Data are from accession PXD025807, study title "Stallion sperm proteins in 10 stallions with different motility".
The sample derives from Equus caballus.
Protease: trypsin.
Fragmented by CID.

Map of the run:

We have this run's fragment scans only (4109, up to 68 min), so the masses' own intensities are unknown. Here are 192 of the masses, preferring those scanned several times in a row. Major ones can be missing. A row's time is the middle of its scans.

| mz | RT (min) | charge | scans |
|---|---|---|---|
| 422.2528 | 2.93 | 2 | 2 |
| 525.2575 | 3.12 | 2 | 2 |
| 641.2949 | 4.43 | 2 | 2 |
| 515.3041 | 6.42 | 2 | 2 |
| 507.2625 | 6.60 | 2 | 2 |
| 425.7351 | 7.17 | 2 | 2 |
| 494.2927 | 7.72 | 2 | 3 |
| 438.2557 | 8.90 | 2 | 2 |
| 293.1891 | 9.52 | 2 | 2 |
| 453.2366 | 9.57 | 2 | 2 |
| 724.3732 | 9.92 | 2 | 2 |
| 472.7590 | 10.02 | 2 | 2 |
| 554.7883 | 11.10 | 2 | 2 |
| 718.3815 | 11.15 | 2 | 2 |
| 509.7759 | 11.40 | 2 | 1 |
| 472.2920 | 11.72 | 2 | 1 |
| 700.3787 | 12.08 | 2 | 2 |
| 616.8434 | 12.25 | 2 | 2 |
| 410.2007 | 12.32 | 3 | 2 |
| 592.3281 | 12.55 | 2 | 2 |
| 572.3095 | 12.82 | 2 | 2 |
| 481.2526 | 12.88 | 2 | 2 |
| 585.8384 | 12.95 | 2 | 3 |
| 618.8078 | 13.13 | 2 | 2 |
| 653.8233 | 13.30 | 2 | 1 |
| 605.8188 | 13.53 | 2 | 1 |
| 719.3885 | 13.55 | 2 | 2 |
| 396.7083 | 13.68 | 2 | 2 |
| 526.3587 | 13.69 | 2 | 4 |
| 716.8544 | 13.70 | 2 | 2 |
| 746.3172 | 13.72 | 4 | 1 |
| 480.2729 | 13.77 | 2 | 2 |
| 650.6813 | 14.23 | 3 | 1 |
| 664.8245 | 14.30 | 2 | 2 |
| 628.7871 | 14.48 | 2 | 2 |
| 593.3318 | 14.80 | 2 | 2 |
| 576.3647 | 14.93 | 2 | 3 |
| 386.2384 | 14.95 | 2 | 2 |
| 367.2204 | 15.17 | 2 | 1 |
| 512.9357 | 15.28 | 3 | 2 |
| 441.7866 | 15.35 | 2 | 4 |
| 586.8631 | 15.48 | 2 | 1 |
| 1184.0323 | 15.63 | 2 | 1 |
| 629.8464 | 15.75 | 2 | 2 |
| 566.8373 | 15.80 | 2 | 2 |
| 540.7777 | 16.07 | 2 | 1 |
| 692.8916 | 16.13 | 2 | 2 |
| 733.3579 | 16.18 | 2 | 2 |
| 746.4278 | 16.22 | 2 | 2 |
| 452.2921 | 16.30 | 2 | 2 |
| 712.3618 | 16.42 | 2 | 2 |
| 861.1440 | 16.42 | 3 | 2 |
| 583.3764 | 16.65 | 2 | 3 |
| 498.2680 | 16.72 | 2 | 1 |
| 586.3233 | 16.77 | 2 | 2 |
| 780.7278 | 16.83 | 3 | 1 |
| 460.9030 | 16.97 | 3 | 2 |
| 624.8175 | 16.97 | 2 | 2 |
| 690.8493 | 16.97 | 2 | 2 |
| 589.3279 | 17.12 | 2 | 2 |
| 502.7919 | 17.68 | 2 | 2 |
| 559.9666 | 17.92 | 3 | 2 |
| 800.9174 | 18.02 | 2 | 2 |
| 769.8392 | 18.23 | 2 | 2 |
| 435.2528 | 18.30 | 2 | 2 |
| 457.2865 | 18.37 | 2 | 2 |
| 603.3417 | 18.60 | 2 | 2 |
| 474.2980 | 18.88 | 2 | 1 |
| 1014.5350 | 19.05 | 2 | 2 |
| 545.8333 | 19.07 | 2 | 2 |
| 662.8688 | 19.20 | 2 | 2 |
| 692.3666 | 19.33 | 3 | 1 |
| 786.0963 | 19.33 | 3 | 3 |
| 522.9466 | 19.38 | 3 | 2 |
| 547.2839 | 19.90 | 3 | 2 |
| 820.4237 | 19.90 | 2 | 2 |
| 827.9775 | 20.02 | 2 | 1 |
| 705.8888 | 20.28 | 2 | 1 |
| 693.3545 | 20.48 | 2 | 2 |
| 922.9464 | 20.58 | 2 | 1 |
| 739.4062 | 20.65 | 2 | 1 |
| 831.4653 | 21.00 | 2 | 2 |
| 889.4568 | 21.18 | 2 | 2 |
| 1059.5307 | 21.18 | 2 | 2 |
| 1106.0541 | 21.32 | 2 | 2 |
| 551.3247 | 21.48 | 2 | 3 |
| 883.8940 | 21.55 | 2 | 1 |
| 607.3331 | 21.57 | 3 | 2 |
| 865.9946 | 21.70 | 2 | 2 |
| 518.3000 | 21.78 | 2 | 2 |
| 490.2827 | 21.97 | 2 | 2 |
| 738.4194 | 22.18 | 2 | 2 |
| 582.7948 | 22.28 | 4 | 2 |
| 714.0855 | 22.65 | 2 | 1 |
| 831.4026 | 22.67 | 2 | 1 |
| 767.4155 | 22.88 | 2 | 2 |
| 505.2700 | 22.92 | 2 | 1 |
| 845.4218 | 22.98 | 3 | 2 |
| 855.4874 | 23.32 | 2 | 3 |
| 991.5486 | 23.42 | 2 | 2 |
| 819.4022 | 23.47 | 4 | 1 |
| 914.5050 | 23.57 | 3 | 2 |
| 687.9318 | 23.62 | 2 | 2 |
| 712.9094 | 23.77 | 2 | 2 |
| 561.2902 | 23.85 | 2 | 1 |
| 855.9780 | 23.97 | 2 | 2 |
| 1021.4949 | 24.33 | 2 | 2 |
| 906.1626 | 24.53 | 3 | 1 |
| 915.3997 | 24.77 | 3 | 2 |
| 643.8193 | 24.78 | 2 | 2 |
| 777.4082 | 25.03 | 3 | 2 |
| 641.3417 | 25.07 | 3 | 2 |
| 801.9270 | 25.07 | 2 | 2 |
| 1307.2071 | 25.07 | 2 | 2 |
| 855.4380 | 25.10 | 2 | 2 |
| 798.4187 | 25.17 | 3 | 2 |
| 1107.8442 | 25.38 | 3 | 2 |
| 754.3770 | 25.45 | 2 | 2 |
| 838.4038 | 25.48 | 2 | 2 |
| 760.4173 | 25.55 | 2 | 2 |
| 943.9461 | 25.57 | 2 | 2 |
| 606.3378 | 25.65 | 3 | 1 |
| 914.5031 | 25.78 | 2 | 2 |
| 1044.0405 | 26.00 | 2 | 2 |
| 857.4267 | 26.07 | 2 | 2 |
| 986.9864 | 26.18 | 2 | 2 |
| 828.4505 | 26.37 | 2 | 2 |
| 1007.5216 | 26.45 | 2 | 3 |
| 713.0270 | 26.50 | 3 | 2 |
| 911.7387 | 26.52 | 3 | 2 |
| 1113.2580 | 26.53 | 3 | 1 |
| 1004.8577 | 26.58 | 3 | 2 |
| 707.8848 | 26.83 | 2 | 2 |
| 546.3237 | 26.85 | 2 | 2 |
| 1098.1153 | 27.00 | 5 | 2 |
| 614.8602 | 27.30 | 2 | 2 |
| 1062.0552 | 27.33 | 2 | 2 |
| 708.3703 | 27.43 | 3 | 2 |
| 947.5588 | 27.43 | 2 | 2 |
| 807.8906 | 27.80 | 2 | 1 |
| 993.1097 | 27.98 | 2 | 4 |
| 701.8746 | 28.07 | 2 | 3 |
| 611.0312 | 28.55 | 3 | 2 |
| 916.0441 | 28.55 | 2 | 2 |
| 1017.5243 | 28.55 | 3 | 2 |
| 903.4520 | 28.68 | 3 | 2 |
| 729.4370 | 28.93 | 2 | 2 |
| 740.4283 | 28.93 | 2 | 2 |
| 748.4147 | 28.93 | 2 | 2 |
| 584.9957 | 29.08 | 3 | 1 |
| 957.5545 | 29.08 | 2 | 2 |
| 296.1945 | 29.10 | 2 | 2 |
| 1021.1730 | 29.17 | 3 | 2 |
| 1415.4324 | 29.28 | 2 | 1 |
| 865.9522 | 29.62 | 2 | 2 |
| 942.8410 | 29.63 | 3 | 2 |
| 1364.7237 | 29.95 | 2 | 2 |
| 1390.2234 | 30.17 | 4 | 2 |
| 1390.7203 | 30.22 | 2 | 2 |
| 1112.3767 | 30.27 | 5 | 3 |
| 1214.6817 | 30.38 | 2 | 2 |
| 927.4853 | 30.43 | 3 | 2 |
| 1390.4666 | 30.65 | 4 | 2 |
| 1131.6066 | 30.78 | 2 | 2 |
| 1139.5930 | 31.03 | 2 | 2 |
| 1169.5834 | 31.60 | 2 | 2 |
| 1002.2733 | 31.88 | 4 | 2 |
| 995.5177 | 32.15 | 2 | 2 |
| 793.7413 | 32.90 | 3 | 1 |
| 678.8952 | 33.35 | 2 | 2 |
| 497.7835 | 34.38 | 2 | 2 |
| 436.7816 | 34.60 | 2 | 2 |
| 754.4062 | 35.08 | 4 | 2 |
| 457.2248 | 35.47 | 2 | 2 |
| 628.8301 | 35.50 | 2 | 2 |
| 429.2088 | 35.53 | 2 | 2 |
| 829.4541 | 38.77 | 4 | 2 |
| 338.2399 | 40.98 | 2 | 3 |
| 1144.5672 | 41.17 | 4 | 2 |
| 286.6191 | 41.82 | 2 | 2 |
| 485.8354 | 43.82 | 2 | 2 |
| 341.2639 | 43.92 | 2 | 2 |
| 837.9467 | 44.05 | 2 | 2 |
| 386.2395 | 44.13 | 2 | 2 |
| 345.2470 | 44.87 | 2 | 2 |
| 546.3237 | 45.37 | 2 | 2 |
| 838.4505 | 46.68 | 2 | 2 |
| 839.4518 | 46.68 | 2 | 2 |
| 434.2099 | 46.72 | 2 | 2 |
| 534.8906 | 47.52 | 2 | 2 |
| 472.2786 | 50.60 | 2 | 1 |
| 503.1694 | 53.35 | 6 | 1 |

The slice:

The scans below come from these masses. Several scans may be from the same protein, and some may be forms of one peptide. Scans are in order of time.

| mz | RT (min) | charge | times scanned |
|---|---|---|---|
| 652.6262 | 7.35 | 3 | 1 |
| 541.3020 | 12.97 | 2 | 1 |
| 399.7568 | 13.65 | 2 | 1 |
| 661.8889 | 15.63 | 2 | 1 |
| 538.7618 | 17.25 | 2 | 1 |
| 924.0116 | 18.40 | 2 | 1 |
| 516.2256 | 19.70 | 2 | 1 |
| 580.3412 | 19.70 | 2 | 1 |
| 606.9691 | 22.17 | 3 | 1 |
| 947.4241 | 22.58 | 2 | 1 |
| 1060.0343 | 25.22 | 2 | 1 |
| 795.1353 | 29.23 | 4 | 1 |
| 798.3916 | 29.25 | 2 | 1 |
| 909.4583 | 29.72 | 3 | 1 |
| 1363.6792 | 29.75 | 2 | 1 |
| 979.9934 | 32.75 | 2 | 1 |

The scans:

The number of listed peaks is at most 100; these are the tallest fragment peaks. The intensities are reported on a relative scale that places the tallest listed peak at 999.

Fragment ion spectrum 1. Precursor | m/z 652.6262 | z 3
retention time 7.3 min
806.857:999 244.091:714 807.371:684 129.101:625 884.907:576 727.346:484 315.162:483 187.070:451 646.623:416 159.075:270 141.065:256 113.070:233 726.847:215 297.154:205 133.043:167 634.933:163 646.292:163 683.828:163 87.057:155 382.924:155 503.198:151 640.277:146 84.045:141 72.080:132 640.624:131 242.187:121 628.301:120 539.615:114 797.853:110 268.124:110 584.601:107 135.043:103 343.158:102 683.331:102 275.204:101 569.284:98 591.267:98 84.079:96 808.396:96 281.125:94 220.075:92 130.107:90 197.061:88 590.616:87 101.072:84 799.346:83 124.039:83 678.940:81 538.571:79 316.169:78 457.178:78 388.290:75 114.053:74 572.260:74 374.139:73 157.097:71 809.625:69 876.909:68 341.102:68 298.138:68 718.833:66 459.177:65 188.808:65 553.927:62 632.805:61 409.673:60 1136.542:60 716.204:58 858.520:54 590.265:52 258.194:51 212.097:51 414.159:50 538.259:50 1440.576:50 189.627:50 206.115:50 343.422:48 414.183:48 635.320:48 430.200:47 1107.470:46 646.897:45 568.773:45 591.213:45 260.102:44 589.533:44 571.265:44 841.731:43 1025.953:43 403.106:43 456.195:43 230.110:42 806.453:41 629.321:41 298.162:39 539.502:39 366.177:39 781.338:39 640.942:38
Fragment annotation: 72.080 = immonium V, 84.045 = immonium E-18, 101.072 = immonium Q, 129.101 = y1-18, 133.043 = immonium C(cam), 159.075 = a2, 187.070 = b2, 244.091 = b3, 275.204 = y2, 315.162 = a4, 343.158 = b4, 388.290 = y3, 503.198 = b5, 568.773 = y9^2+, 571.265 = y14^3+, 632.805 = y10^2+, 646.292 = precursor-18^3+, 646.623 = precursor-17^3+, 683.331 = y11^2+, 683.828 = y11^2+ isotope, 726.847 = y12^2+, 727.346 = y12^2+ isotope, 797.853 = y13-18^2+, 806.857 = y13^2+, 884.907 = y15^2+, 1136.542 = y9
Peptide: GEGVC[Carbamidomethyl]STQNSQQC[Carbamidomethyl]MLKK as its M+1 isotope
Estimated probability: 90%
From: Acrosomal vesicle protein 1 (ACRV1, A0A3Q2I040)

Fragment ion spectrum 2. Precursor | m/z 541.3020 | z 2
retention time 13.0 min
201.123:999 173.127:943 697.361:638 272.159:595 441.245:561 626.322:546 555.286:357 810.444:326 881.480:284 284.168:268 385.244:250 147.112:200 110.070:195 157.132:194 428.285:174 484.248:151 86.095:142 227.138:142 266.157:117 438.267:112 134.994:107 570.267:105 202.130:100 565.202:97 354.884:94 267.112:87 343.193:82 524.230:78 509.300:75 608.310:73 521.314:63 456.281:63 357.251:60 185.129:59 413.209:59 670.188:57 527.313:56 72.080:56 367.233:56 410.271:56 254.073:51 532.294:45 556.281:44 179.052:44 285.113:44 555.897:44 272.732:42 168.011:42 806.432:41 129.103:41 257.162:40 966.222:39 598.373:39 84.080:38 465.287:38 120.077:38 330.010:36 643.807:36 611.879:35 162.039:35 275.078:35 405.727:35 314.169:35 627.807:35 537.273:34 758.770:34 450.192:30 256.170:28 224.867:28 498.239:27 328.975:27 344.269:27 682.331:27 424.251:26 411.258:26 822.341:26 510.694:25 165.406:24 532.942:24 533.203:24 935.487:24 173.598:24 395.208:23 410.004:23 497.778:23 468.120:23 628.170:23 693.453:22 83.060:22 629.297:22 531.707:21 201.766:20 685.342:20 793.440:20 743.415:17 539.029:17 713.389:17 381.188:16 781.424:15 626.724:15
Fragment annotation: 84.080 = immonium K-17, 86.095 = immonium L/I, 110.070 = immonium H, 129.103 = y1-18, 147.112 = y1, 157.132 = int(LA-28), 173.127 = a2, 185.129 = int(LA), 201.123 = b2, 272.159 = b3, 284.168 = y2, 357.251 = a4, 367.233 = b4-18, 385.244 = b4, 395.208 = y3-18, 405.727 = y8^2+, 413.209 = y3, 428.285 = a5, 438.267 = b5-18, 441.245 = y9^2+, 456.281 = b5, 484.248 = y4, 497.778 = y10^2+, 509.300 = b6-18, 527.313 = b6, 532.294 = precursor-18^2+, 537.273 = y5-18, 555.286 = y5, 608.310 = y6-18, 626.322 = y6, 697.361 = y7, 810.444 = y8, 881.480 = y9, 935.487 = b10
Peptide: SLALAAAAEHK
Estimated probability: 99%
From: Sperm equatorial segment protein 1 (SPESP1, A0A3Q2HFA8)

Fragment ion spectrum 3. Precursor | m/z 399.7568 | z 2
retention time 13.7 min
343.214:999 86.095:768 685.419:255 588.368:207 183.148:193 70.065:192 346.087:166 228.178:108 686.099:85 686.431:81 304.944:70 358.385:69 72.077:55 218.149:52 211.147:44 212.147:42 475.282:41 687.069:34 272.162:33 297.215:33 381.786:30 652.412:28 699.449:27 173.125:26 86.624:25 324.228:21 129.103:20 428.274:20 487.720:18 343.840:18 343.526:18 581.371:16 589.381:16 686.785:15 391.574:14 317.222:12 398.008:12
Fragment annotation: 70.065 = immonium P, 86.095 = immonium L/I, 129.103 = y1-18, 183.148 = a2, 211.147 = b2, 218.149 = y2, 272.162 = int(LGT), 317.222 = y3, 324.228 = b3, 343.214 = y7^2+, 475.282 = y5, 581.371 = b6, 588.368 = y6, 652.412 = b7, 685.419 = y7
Peptide: IPLGTVAK
Estimated probability: 99%
From: Spermatogenesis-associated protein 31E1-like (LOC102147401, A0A5F5PHU1)

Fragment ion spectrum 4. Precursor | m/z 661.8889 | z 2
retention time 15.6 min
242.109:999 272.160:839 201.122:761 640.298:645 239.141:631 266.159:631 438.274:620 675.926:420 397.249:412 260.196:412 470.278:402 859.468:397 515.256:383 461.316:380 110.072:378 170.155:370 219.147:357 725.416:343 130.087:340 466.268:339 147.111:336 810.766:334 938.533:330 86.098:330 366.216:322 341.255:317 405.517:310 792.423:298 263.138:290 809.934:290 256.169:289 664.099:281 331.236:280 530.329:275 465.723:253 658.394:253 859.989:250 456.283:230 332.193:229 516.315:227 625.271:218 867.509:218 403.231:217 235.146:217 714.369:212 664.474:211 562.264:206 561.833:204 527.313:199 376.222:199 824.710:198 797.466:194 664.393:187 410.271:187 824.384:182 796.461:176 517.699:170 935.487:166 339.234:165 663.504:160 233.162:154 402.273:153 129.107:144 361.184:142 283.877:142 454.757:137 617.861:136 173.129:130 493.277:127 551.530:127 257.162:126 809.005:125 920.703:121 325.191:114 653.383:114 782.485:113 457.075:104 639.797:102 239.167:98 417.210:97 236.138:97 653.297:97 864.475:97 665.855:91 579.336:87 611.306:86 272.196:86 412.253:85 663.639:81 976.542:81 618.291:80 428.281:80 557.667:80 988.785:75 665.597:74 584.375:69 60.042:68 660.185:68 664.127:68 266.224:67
Compared with scan 2, this peptide measures about 241.17 Da heavier. The peaks in common include that scan's b2, b3, b5, b6, b10 and y1. Moved by the same mass, divided by the ion's charge: that scan's y4 to 725.416 (y6 here), y5 to 796.461 (y7 here), y6 to 867.509 (y8 here), y7 to 938.533 (y9 here), y9^2+ to 561.833 (y11^2+ here).
Fragment annotation: 86.098 = immonium L/I, 110.072 = immonium H, 130.087 = y1-17, 147.111 = y1, 173.129 = a2, 201.122 = b2, 260.196 = y2, 272.160 = b3, 428.281 = a5, 438.274 = b5-18, 456.283 = b5, 527.313 = b6, 561.833 = y11^2+, 653.383 = precursor-17^2+, 725.416 = y6, 796.461 = y7, 867.509 = y8, 935.487 = b10, 938.533 = y9
Peptide: SLALAAAAEHKLK
Estimated probability: 99%
From: Sperm equatorial segment protein 1 (SPESP1, A0A3Q2HFA8)

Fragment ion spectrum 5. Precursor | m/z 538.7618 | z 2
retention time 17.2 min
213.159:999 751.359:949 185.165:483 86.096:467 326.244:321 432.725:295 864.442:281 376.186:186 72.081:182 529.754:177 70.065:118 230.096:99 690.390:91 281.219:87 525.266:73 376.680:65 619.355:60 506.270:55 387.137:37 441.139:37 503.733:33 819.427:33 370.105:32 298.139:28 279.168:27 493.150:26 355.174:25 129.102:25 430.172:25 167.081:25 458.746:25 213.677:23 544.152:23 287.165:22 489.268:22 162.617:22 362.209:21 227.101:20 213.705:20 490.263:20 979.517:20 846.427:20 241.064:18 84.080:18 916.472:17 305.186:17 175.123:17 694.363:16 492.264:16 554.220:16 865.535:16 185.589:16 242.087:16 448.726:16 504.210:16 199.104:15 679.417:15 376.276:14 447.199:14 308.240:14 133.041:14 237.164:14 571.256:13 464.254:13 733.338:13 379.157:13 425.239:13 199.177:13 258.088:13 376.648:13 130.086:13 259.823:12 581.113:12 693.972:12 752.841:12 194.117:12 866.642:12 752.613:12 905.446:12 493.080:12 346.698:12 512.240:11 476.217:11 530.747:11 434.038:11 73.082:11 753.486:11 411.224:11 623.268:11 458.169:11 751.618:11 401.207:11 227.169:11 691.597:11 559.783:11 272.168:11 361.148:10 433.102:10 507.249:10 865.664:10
Fragment annotation: 70.065 = immonium P, 86.096 = immonium L/I, 133.041 = a1, 230.096 = a2, 258.088 = b2, 272.168 = y2, 387.137 = b3, 401.207 = y7-18^2+, 430.172 = a4, 458.169 = b4, 458.746 = y8^2+, 506.270 = y4, 529.754 = precursor-18^2+, 571.256 = b5, 619.355 = y5, 690.390 = y6, 819.427 = y7, 916.472 = y8
Peptide: C[Carbamidomethyl]PEALFSPR
Estimated probability: 99%
From: Actin related protein T3 (ACTRT3, A0A3Q2HJJ5)

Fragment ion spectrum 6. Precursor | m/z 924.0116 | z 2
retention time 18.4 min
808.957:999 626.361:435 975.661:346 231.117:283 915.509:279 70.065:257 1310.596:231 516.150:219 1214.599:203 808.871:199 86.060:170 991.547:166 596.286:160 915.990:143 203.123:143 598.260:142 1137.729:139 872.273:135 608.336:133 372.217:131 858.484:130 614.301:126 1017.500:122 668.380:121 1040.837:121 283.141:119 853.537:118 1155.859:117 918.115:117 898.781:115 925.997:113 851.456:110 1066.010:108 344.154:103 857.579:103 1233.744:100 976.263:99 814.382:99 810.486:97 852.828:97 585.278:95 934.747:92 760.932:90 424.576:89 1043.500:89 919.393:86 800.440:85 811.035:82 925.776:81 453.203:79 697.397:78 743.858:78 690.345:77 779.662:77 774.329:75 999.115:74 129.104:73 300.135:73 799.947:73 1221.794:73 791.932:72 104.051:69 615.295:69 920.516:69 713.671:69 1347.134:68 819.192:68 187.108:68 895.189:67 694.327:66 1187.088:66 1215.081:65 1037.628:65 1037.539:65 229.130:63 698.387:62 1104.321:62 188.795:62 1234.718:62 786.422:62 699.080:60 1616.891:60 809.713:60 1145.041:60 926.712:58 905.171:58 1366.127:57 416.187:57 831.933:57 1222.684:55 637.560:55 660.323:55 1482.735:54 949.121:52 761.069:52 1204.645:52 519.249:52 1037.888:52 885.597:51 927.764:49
Fragment annotation: 70.065 = immonium P, 104.051 = immonium M, 203.123 = a2, 231.117 = b2, 283.141 = int(PAN), 596.286 = b6-18, 614.301 = b6, 626.361 = y5, 694.327 = b7-17, 697.397 = y6, 799.947 = y15-18^2+, 800.440 = y15-17^2+, 808.957 = y15^2+, 810.486 = y7, 858.484 = y16^2+, 915.509 = precursor-17^2+, 1037.539 = b10, 1037.628 = y9, 1204.645 = b12-17, 1233.744 = y11, 1616.891 = y15
Peptide: MVPANTPVQVIAPPERK
Estimated probability: 90%
From: Actin related protein T3 (ACTRT3, A0A3Q2HJJ5)

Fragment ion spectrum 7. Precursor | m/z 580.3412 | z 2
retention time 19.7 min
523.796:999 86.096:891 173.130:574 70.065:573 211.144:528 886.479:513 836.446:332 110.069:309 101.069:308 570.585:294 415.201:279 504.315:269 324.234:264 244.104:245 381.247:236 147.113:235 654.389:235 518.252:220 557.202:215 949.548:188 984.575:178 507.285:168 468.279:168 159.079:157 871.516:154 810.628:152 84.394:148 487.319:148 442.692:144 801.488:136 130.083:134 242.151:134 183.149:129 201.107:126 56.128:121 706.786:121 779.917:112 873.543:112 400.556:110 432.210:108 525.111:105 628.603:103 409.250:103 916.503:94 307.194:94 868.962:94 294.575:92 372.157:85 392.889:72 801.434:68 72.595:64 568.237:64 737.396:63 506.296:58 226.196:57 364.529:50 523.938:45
Fragment annotation: 70.065 = immonium P, 86.096 = immonium L/I, 147.113 = y1, 183.149 = a2, 211.144 = b2, 324.234 = b3, 381.247 = b4, 409.250 = y3, 468.279 = b5, 506.296 = y4, 523.796 = y10^2+, 654.389 = b7, 836.446 = y8, 949.548 = y9
Peptide: LPLGSVSPYVK
Estimated probability: 99%
From: Stabilizer of axonemal microtubules 4 (SAXO4, F7E1Q5)

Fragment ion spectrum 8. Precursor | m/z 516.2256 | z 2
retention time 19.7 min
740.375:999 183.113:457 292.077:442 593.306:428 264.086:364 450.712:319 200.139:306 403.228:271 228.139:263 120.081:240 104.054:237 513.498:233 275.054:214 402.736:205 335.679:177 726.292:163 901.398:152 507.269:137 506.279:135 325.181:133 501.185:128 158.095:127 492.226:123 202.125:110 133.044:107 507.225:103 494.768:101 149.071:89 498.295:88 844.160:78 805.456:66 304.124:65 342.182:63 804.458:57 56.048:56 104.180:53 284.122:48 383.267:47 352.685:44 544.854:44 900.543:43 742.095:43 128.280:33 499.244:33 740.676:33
Fragment annotation: 104.054 = immonium M, 120.081 = immonium F, 133.044 = immonium C(cam), 158.095 = y1-17, 264.086 = a2, 292.077 = b2, 450.712 = y7^2+, 506.279 = y4, 507.225 = precursor-18^2+, 593.306 = y5, 726.292 = b6, 740.375 = y6
Peptide: MC[Carbamidomethyl]FSSIMR
Estimated probability: 99%
From: Actin related protein T3 (ACTRT3, A0A3Q2HJJ5)

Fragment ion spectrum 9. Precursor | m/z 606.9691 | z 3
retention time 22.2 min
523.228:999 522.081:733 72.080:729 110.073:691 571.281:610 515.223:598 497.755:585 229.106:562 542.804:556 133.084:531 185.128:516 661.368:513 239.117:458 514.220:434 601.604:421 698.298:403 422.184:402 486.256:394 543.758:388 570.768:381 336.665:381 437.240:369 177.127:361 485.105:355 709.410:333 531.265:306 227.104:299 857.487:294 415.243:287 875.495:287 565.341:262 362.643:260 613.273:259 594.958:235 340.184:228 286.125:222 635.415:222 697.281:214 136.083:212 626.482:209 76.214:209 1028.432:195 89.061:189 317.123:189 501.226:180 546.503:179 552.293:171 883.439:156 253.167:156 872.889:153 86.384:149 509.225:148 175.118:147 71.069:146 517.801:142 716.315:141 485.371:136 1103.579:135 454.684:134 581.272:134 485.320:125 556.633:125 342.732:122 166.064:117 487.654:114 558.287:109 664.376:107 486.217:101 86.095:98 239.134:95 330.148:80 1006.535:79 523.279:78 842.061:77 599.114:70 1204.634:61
Fragment annotation: 86.095 = immonium L/I, 110.073 = immonium H, 175.118 = y1, 330.148 = int(TPM), 340.184 = int(IPE), 486.217 = b5, 514.220 = b10-18^2+, 523.228 = b10^2+, 552.293 = y9^2+, 570.768 = b11-18^2+, 661.368 = y5, 698.298 = b7-18, 716.315 = b7, 857.487 = y7-18, 875.495 = y7, 1006.535 = y8, 1103.579 = y9, 1204.634 = y10
Peptide: HGPGHETPMTIPELFR
Estimated probability: 99%
From: long-chain-fatty-acid--CoA ligase (ACSBG2, A0A3Q2H0M2)

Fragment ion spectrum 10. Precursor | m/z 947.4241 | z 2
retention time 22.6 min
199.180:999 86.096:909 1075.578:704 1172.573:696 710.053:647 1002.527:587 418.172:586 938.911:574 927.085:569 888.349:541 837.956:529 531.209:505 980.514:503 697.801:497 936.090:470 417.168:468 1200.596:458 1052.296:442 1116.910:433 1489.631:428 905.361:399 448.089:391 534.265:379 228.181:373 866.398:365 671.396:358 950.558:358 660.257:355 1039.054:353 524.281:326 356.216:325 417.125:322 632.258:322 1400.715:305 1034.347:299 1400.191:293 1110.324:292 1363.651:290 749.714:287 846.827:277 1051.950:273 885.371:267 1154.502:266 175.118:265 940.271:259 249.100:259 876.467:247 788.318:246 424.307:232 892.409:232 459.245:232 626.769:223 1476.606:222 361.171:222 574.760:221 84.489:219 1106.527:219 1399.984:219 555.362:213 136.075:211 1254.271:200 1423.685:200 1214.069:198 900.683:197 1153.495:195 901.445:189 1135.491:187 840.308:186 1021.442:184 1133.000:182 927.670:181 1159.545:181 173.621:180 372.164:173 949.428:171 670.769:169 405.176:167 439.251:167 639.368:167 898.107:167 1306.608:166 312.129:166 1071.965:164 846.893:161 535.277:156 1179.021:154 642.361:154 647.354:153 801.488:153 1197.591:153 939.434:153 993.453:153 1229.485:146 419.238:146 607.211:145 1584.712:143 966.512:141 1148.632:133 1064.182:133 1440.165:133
Fragment annotation: 86.096 = immonium L/I, 175.118 = y1, 312.129 = b4-18, 417.168 = b5, 419.238 = y3, 534.265 = y4, 632.258 = a7, 647.354 = y5, 660.257 = b7, 788.318 = b8, 846.893 = y14^2+, 866.398 = y15-18^2+, 938.911 = precursor-17^2+, 993.453 = y8, 1106.527 = y9, 1229.485 = b12-18
Peptide: GSGQSDQQLDC[Carbamidomethyl]ALDLMR
Estimated probability: 99%
From: F-actin-capping protein subunit beta (CAPZB, A0A9L0SJ58)

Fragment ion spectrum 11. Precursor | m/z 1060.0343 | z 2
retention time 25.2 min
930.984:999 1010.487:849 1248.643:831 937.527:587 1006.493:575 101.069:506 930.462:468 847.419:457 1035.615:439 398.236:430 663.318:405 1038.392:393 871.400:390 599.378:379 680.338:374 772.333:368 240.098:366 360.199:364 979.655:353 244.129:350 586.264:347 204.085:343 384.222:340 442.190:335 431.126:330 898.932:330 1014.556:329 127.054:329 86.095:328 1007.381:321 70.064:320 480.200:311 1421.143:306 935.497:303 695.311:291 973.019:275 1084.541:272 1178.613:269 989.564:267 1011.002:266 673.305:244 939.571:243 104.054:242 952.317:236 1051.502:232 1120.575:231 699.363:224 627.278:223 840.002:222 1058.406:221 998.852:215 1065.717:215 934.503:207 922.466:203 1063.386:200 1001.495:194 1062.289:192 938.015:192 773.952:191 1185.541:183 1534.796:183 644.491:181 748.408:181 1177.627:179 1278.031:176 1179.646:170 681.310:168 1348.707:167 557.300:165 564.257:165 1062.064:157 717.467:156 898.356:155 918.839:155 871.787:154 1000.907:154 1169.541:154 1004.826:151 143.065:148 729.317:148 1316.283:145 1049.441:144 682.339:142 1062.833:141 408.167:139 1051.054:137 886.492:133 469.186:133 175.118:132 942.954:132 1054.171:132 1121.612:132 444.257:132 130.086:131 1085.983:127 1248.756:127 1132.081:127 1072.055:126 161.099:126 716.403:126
Fragment annotation: 70.064 = immonium P, 86.095 = immonium L/I, 101.069 = immonium Q, 175.118 = y1, 360.199 = y3, 586.264 = b5, 772.333 = b6, 847.419 = y14^2+, 871.400 = b7, 934.503 = y8, 1001.495 = y17-18^2+, 1010.487 = y17^2+, 1051.502 = precursor-17^2+, 1120.575 = y9, 1177.627 = y10, 1185.541 = b10, 1248.643 = y11
Peptide: VPQTC[Carbamidomethyl]WVAGWGFLKENAR
Estimated probability: 99%
From: Acrosin (ACR, F6ZRT9)

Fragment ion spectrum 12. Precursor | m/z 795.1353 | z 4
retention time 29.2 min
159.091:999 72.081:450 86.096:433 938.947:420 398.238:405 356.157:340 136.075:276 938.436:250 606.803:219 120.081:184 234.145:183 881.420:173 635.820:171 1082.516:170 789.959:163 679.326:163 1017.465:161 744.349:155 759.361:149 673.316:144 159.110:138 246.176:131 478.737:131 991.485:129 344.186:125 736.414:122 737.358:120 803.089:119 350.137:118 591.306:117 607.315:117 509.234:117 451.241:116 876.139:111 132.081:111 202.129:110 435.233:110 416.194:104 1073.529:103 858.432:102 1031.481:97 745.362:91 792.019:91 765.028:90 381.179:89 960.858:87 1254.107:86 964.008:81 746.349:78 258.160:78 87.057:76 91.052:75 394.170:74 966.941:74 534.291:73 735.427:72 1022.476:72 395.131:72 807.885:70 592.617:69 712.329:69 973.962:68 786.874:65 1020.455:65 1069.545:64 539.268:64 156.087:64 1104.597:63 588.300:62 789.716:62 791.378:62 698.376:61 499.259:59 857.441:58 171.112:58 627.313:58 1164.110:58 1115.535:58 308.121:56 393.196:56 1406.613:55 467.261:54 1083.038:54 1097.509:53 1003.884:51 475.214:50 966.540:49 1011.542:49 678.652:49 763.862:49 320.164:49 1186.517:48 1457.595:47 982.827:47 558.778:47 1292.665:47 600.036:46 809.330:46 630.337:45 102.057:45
Fragment annotation: 72.081 = immonium V, 86.096 = immonium L/I, 120.081 = immonium F, 136.075 = immonium Y, 159.091 = immonium W, 234.145 = y2, 308.121 = int(GYS), 509.234 = y8^2+, 558.778 = y9^2+, 606.803 = b11^2+, 673.316 = y5, 735.427 = b7, 744.349 = y6, 807.885 = b15-18^2+, 857.441 = y7, 881.420 = b16^2+, 938.436 = b17^2+, 1017.465 = y8, 1022.476 = b18-18^2+, 1031.481 = b18^2+
Peptide: KLHEGGLSNFEGYSLENWVC[Carbamidomethyl]LAYFESK
Estimated probability: 90%
From: Lysozyme A (LYZL4, F6ZMI7)

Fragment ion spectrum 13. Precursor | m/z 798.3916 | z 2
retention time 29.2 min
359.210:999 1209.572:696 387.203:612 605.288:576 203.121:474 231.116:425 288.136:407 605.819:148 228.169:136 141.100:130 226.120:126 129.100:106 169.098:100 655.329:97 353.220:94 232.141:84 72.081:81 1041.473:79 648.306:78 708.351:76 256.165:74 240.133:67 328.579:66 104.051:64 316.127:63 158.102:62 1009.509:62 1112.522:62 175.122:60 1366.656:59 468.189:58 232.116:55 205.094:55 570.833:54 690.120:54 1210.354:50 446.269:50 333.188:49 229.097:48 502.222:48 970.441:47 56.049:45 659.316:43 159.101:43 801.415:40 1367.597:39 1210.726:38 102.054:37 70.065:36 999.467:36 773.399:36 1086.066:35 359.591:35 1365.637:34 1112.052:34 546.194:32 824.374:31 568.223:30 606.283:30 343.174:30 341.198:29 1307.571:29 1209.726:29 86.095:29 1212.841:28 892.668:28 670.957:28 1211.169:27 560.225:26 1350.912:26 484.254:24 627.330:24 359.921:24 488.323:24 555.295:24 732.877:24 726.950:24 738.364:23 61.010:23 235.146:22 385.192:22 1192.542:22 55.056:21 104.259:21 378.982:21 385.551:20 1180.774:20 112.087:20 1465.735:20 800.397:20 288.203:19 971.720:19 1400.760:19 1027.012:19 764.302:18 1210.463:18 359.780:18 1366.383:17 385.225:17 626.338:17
Fragment annotation: 70.065 = immonium P, 72.081 = immonium V, 86.095 = immonium L/I, 104.051 = immonium M, 112.087 = immonium R-17, 141.100 = int(PA-28), 169.098 = int(PA), 175.122 = y1, 203.121 = a2, 231.116 = b2, 232.141 = y2, 240.133 = int(PAA), 256.165 = int(VGV), 288.136 = b3, 333.188 = y3, 353.220 = int(VGVP), 359.210 = a4, 387.203 = b4, 446.269 = y4, 484.254 = b5, 555.295 = b6, 605.288 = y11^2+, 626.338 = b7, 708.351 = y6, 732.877 = y14^2+, 773.399 = b8, 970.441 = y8, 1041.473 = y9, 1112.522 = y10, 1192.542 = y11-17, 1209.572 = y11
Peptide: MVGVPAAFDMMLTGR
Estimated probability: 99%
From: Trifunctional enzyme subunit alpha, mitochondrial (HADHA, F6TVY8)

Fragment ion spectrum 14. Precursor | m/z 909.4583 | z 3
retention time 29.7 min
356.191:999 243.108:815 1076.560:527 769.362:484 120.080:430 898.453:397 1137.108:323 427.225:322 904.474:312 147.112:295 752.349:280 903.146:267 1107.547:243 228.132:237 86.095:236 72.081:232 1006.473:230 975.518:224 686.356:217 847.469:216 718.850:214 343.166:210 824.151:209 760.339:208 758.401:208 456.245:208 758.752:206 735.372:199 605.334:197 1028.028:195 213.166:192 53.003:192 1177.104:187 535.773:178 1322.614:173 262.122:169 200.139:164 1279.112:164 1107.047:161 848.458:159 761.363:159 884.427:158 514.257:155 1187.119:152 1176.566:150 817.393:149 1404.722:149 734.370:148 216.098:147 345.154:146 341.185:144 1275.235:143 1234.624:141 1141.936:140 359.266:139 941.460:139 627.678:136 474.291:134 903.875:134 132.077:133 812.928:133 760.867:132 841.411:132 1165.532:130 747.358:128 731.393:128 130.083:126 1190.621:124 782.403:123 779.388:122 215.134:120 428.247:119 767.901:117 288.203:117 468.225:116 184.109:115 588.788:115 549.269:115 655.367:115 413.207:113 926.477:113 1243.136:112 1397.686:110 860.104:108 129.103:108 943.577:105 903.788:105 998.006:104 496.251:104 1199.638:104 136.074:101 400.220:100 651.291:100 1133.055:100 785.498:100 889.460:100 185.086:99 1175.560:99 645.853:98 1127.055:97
Fragment annotation: 72.081 = immonium V, 86.095 = immonium L/I, 120.080 = immonium F, 129.103 = y1-18, 130.083 = y1-17, 136.074 = immonium Y, 147.112 = y1, 216.098 = int(NT), 243.108 = b2, 356.191 = b3, 359.266 = y3, 400.220 = int(QIAS), 427.225 = b4, 474.291 = y4, 496.251 = b5-18, 514.257 = b5, 605.334 = y5, 645.853 = y11^2+, 718.850 = b13^2+, 734.370 = y6, 760.867 = b14-17^2+, 761.363 = b14-17^2+ isotope, 767.901 = y13-17^2+, 769.362 = b14^2+, 817.393 = b15-17^2+, 847.469 = y7, 903.788 = precursor-17^3+, 941.460 = b9, 975.518 = y8, 1076.560 = y9, 1107.047 = y19^2+, 1107.547 = y19^2+ isotope, 1127.055 = b20^2+, 1175.560 = b11, 1177.104 = y21-18^2+, 1322.614 = b12, 1404.722 = y12
Peptide: NQIASPSKDYAFNTLTQLEMDLVK
Estimated probability: 99%
From: Family with sequence similarity 209 member B (LOC100054838, F6TI23)

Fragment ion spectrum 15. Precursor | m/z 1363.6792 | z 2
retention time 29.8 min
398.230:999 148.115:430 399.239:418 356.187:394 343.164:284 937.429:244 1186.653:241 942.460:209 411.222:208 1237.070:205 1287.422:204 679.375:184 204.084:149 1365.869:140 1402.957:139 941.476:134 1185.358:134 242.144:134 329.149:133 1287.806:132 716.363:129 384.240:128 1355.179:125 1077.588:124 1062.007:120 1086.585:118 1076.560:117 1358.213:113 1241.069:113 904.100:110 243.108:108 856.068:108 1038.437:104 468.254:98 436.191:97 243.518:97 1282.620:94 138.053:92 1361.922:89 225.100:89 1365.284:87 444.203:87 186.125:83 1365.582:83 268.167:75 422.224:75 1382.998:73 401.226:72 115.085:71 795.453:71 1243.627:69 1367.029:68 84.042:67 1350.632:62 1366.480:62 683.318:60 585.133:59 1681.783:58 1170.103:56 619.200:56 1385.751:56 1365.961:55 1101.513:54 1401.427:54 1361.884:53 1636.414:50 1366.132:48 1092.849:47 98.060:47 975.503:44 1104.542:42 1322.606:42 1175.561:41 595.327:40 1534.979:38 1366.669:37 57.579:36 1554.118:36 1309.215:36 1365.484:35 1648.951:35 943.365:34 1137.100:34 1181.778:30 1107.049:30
Same neutral mass as scan 14, at another charge and at about the same time. The peaks in common include scan 14's b2, b3, b9, b11, b12, y8, y9 and y19^2+.
Fragment annotation: 84.042 = immonium E-18, 225.100 = b2-18, 243.108 = b2, 356.187 = b3, 716.363 = y6-18, 941.476 = b9, 942.460 = y16-17^2+, 975.503 = y8, 1076.560 = y9, 1104.542 = b10, 1107.049 = y19^2+, 1175.561 = b11, 1322.606 = b12, 1355.179 = precursor-17^2+
Peptide: NQIASPSKDYAFNTLTQLEMDLVK
Estimated probability: 90%
From: Family with sequence similarity 209 member B (LOC100054838, F6TI23)

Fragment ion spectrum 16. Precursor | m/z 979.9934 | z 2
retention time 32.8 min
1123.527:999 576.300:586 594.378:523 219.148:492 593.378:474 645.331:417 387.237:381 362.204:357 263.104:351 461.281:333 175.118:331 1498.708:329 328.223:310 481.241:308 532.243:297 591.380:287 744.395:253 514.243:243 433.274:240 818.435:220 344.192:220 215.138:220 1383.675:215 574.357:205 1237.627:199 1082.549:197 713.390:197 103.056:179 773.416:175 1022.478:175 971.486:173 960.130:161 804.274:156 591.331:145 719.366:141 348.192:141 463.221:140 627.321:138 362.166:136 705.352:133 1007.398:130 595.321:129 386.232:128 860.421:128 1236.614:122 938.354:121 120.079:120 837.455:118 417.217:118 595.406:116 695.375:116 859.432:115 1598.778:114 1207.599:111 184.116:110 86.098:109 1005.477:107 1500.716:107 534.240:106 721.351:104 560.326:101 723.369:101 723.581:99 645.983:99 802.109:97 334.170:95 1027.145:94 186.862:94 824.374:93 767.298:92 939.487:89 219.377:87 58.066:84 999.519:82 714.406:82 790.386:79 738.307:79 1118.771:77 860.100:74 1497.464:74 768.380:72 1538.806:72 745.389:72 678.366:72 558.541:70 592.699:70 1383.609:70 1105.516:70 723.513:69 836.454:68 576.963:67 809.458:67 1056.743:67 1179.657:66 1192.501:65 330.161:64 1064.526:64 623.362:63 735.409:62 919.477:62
Fragment annotation: 86.098 = immonium L/I, 120.079 = immonium F, 175.118 = y1, 215.138 = b2, 344.192 = b3-18, 348.192 = int(TFV), 362.166 = int(FVD), 362.204 = b3, 417.217 = y3, 461.281 = b4, 514.243 = y4-18, 532.243 = y4, 576.300 = b5, 627.321 = y5-18, 645.331 = y5, 695.375 = a6, 705.352 = b6-18, 723.369 = b6, 744.395 = y6, 790.386 = y13-18^2+, 818.435 = b7-18, 836.454 = b7, 859.432 = y7, 919.477 = b8-18, 971.486 = precursor-17^2+, 1022.478 = y8, 1082.549 = b9-18, 1105.516 = y9-18, 1123.527 = y9, 1236.614 = y10, 1383.675 = y11, 1498.708 = y12
Peptide: LTFVDFLTYDVLDQNR
Estimated probability: 99%
From: Glutathione S-transferase (A0A9L0SB09)

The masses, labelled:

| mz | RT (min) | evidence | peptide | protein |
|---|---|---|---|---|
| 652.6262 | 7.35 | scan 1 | GEGVC[Carbamidomethyl]STQNSQQC[Carbamidomethyl]MLKK as its M+1 isotope | ACRV1 |
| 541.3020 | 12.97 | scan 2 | SLALAAAAEHK | SPESP1 |
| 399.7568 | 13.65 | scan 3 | IPLGTVAK | Spermatogenesis-associated protein 31E1-like (A0A5F5PHU1) |
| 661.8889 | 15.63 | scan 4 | SLALAAAAEHKLK | SPESP1 |
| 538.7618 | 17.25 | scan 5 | C[Carbamidomethyl]PEALFSPR | ACTRT3 |
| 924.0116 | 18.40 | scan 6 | MVPANTPVQVIAPPERK | ACTRT3 |
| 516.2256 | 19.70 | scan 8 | MC[Carbamidomethyl]FSSIMR | ACTRT3 |
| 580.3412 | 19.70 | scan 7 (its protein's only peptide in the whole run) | LPLGSVSPYVK | SAXO4 (rests on one peptide) |
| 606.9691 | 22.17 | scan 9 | HGPGHETPMTIPELFR | ACSBG2 |
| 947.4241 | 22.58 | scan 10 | GSGQSDQQLDC[Carbamidomethyl]ALDLMR | CAPZB |
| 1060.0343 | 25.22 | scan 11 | VPQTC[Carbamidomethyl]WVAGWGFLKENAR | ACR |
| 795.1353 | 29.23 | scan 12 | KLHEGGLSNFEGYSLENWVC[Carbamidomethyl]LAYFESK | LYZL4 |
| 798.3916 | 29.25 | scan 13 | MVGVPAAFDMMLTGR | HADHA |
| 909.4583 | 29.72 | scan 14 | NQIASPSKDYAFNTLTQLEMDLVK | Family with sequence similarity 209 member B (F6TI23) |
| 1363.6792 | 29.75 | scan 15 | NQIASPSKDYAFNTLTQLEMDLVK | Family with sequence similarity 209 member B (F6TI23) |
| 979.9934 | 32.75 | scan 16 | LTFVDFLTYDVLDQNR | Glutathione S-transferase (A0A9L0SB09) |

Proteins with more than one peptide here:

- Scans 2 and 4: 2 peptides of Sperm equatorial segment protein 1 (SPESP1, A0A3Q2HFA8). These scans cover residues 253-265 of its 355 residues.
- Scans 5, 6 and 8: 3 peptides of Actin related protein T3 (ACTRT3, A0A3Q2HJJ5). These scans cover residues 254-262, 274-281 and 317-333 of its 372 residues.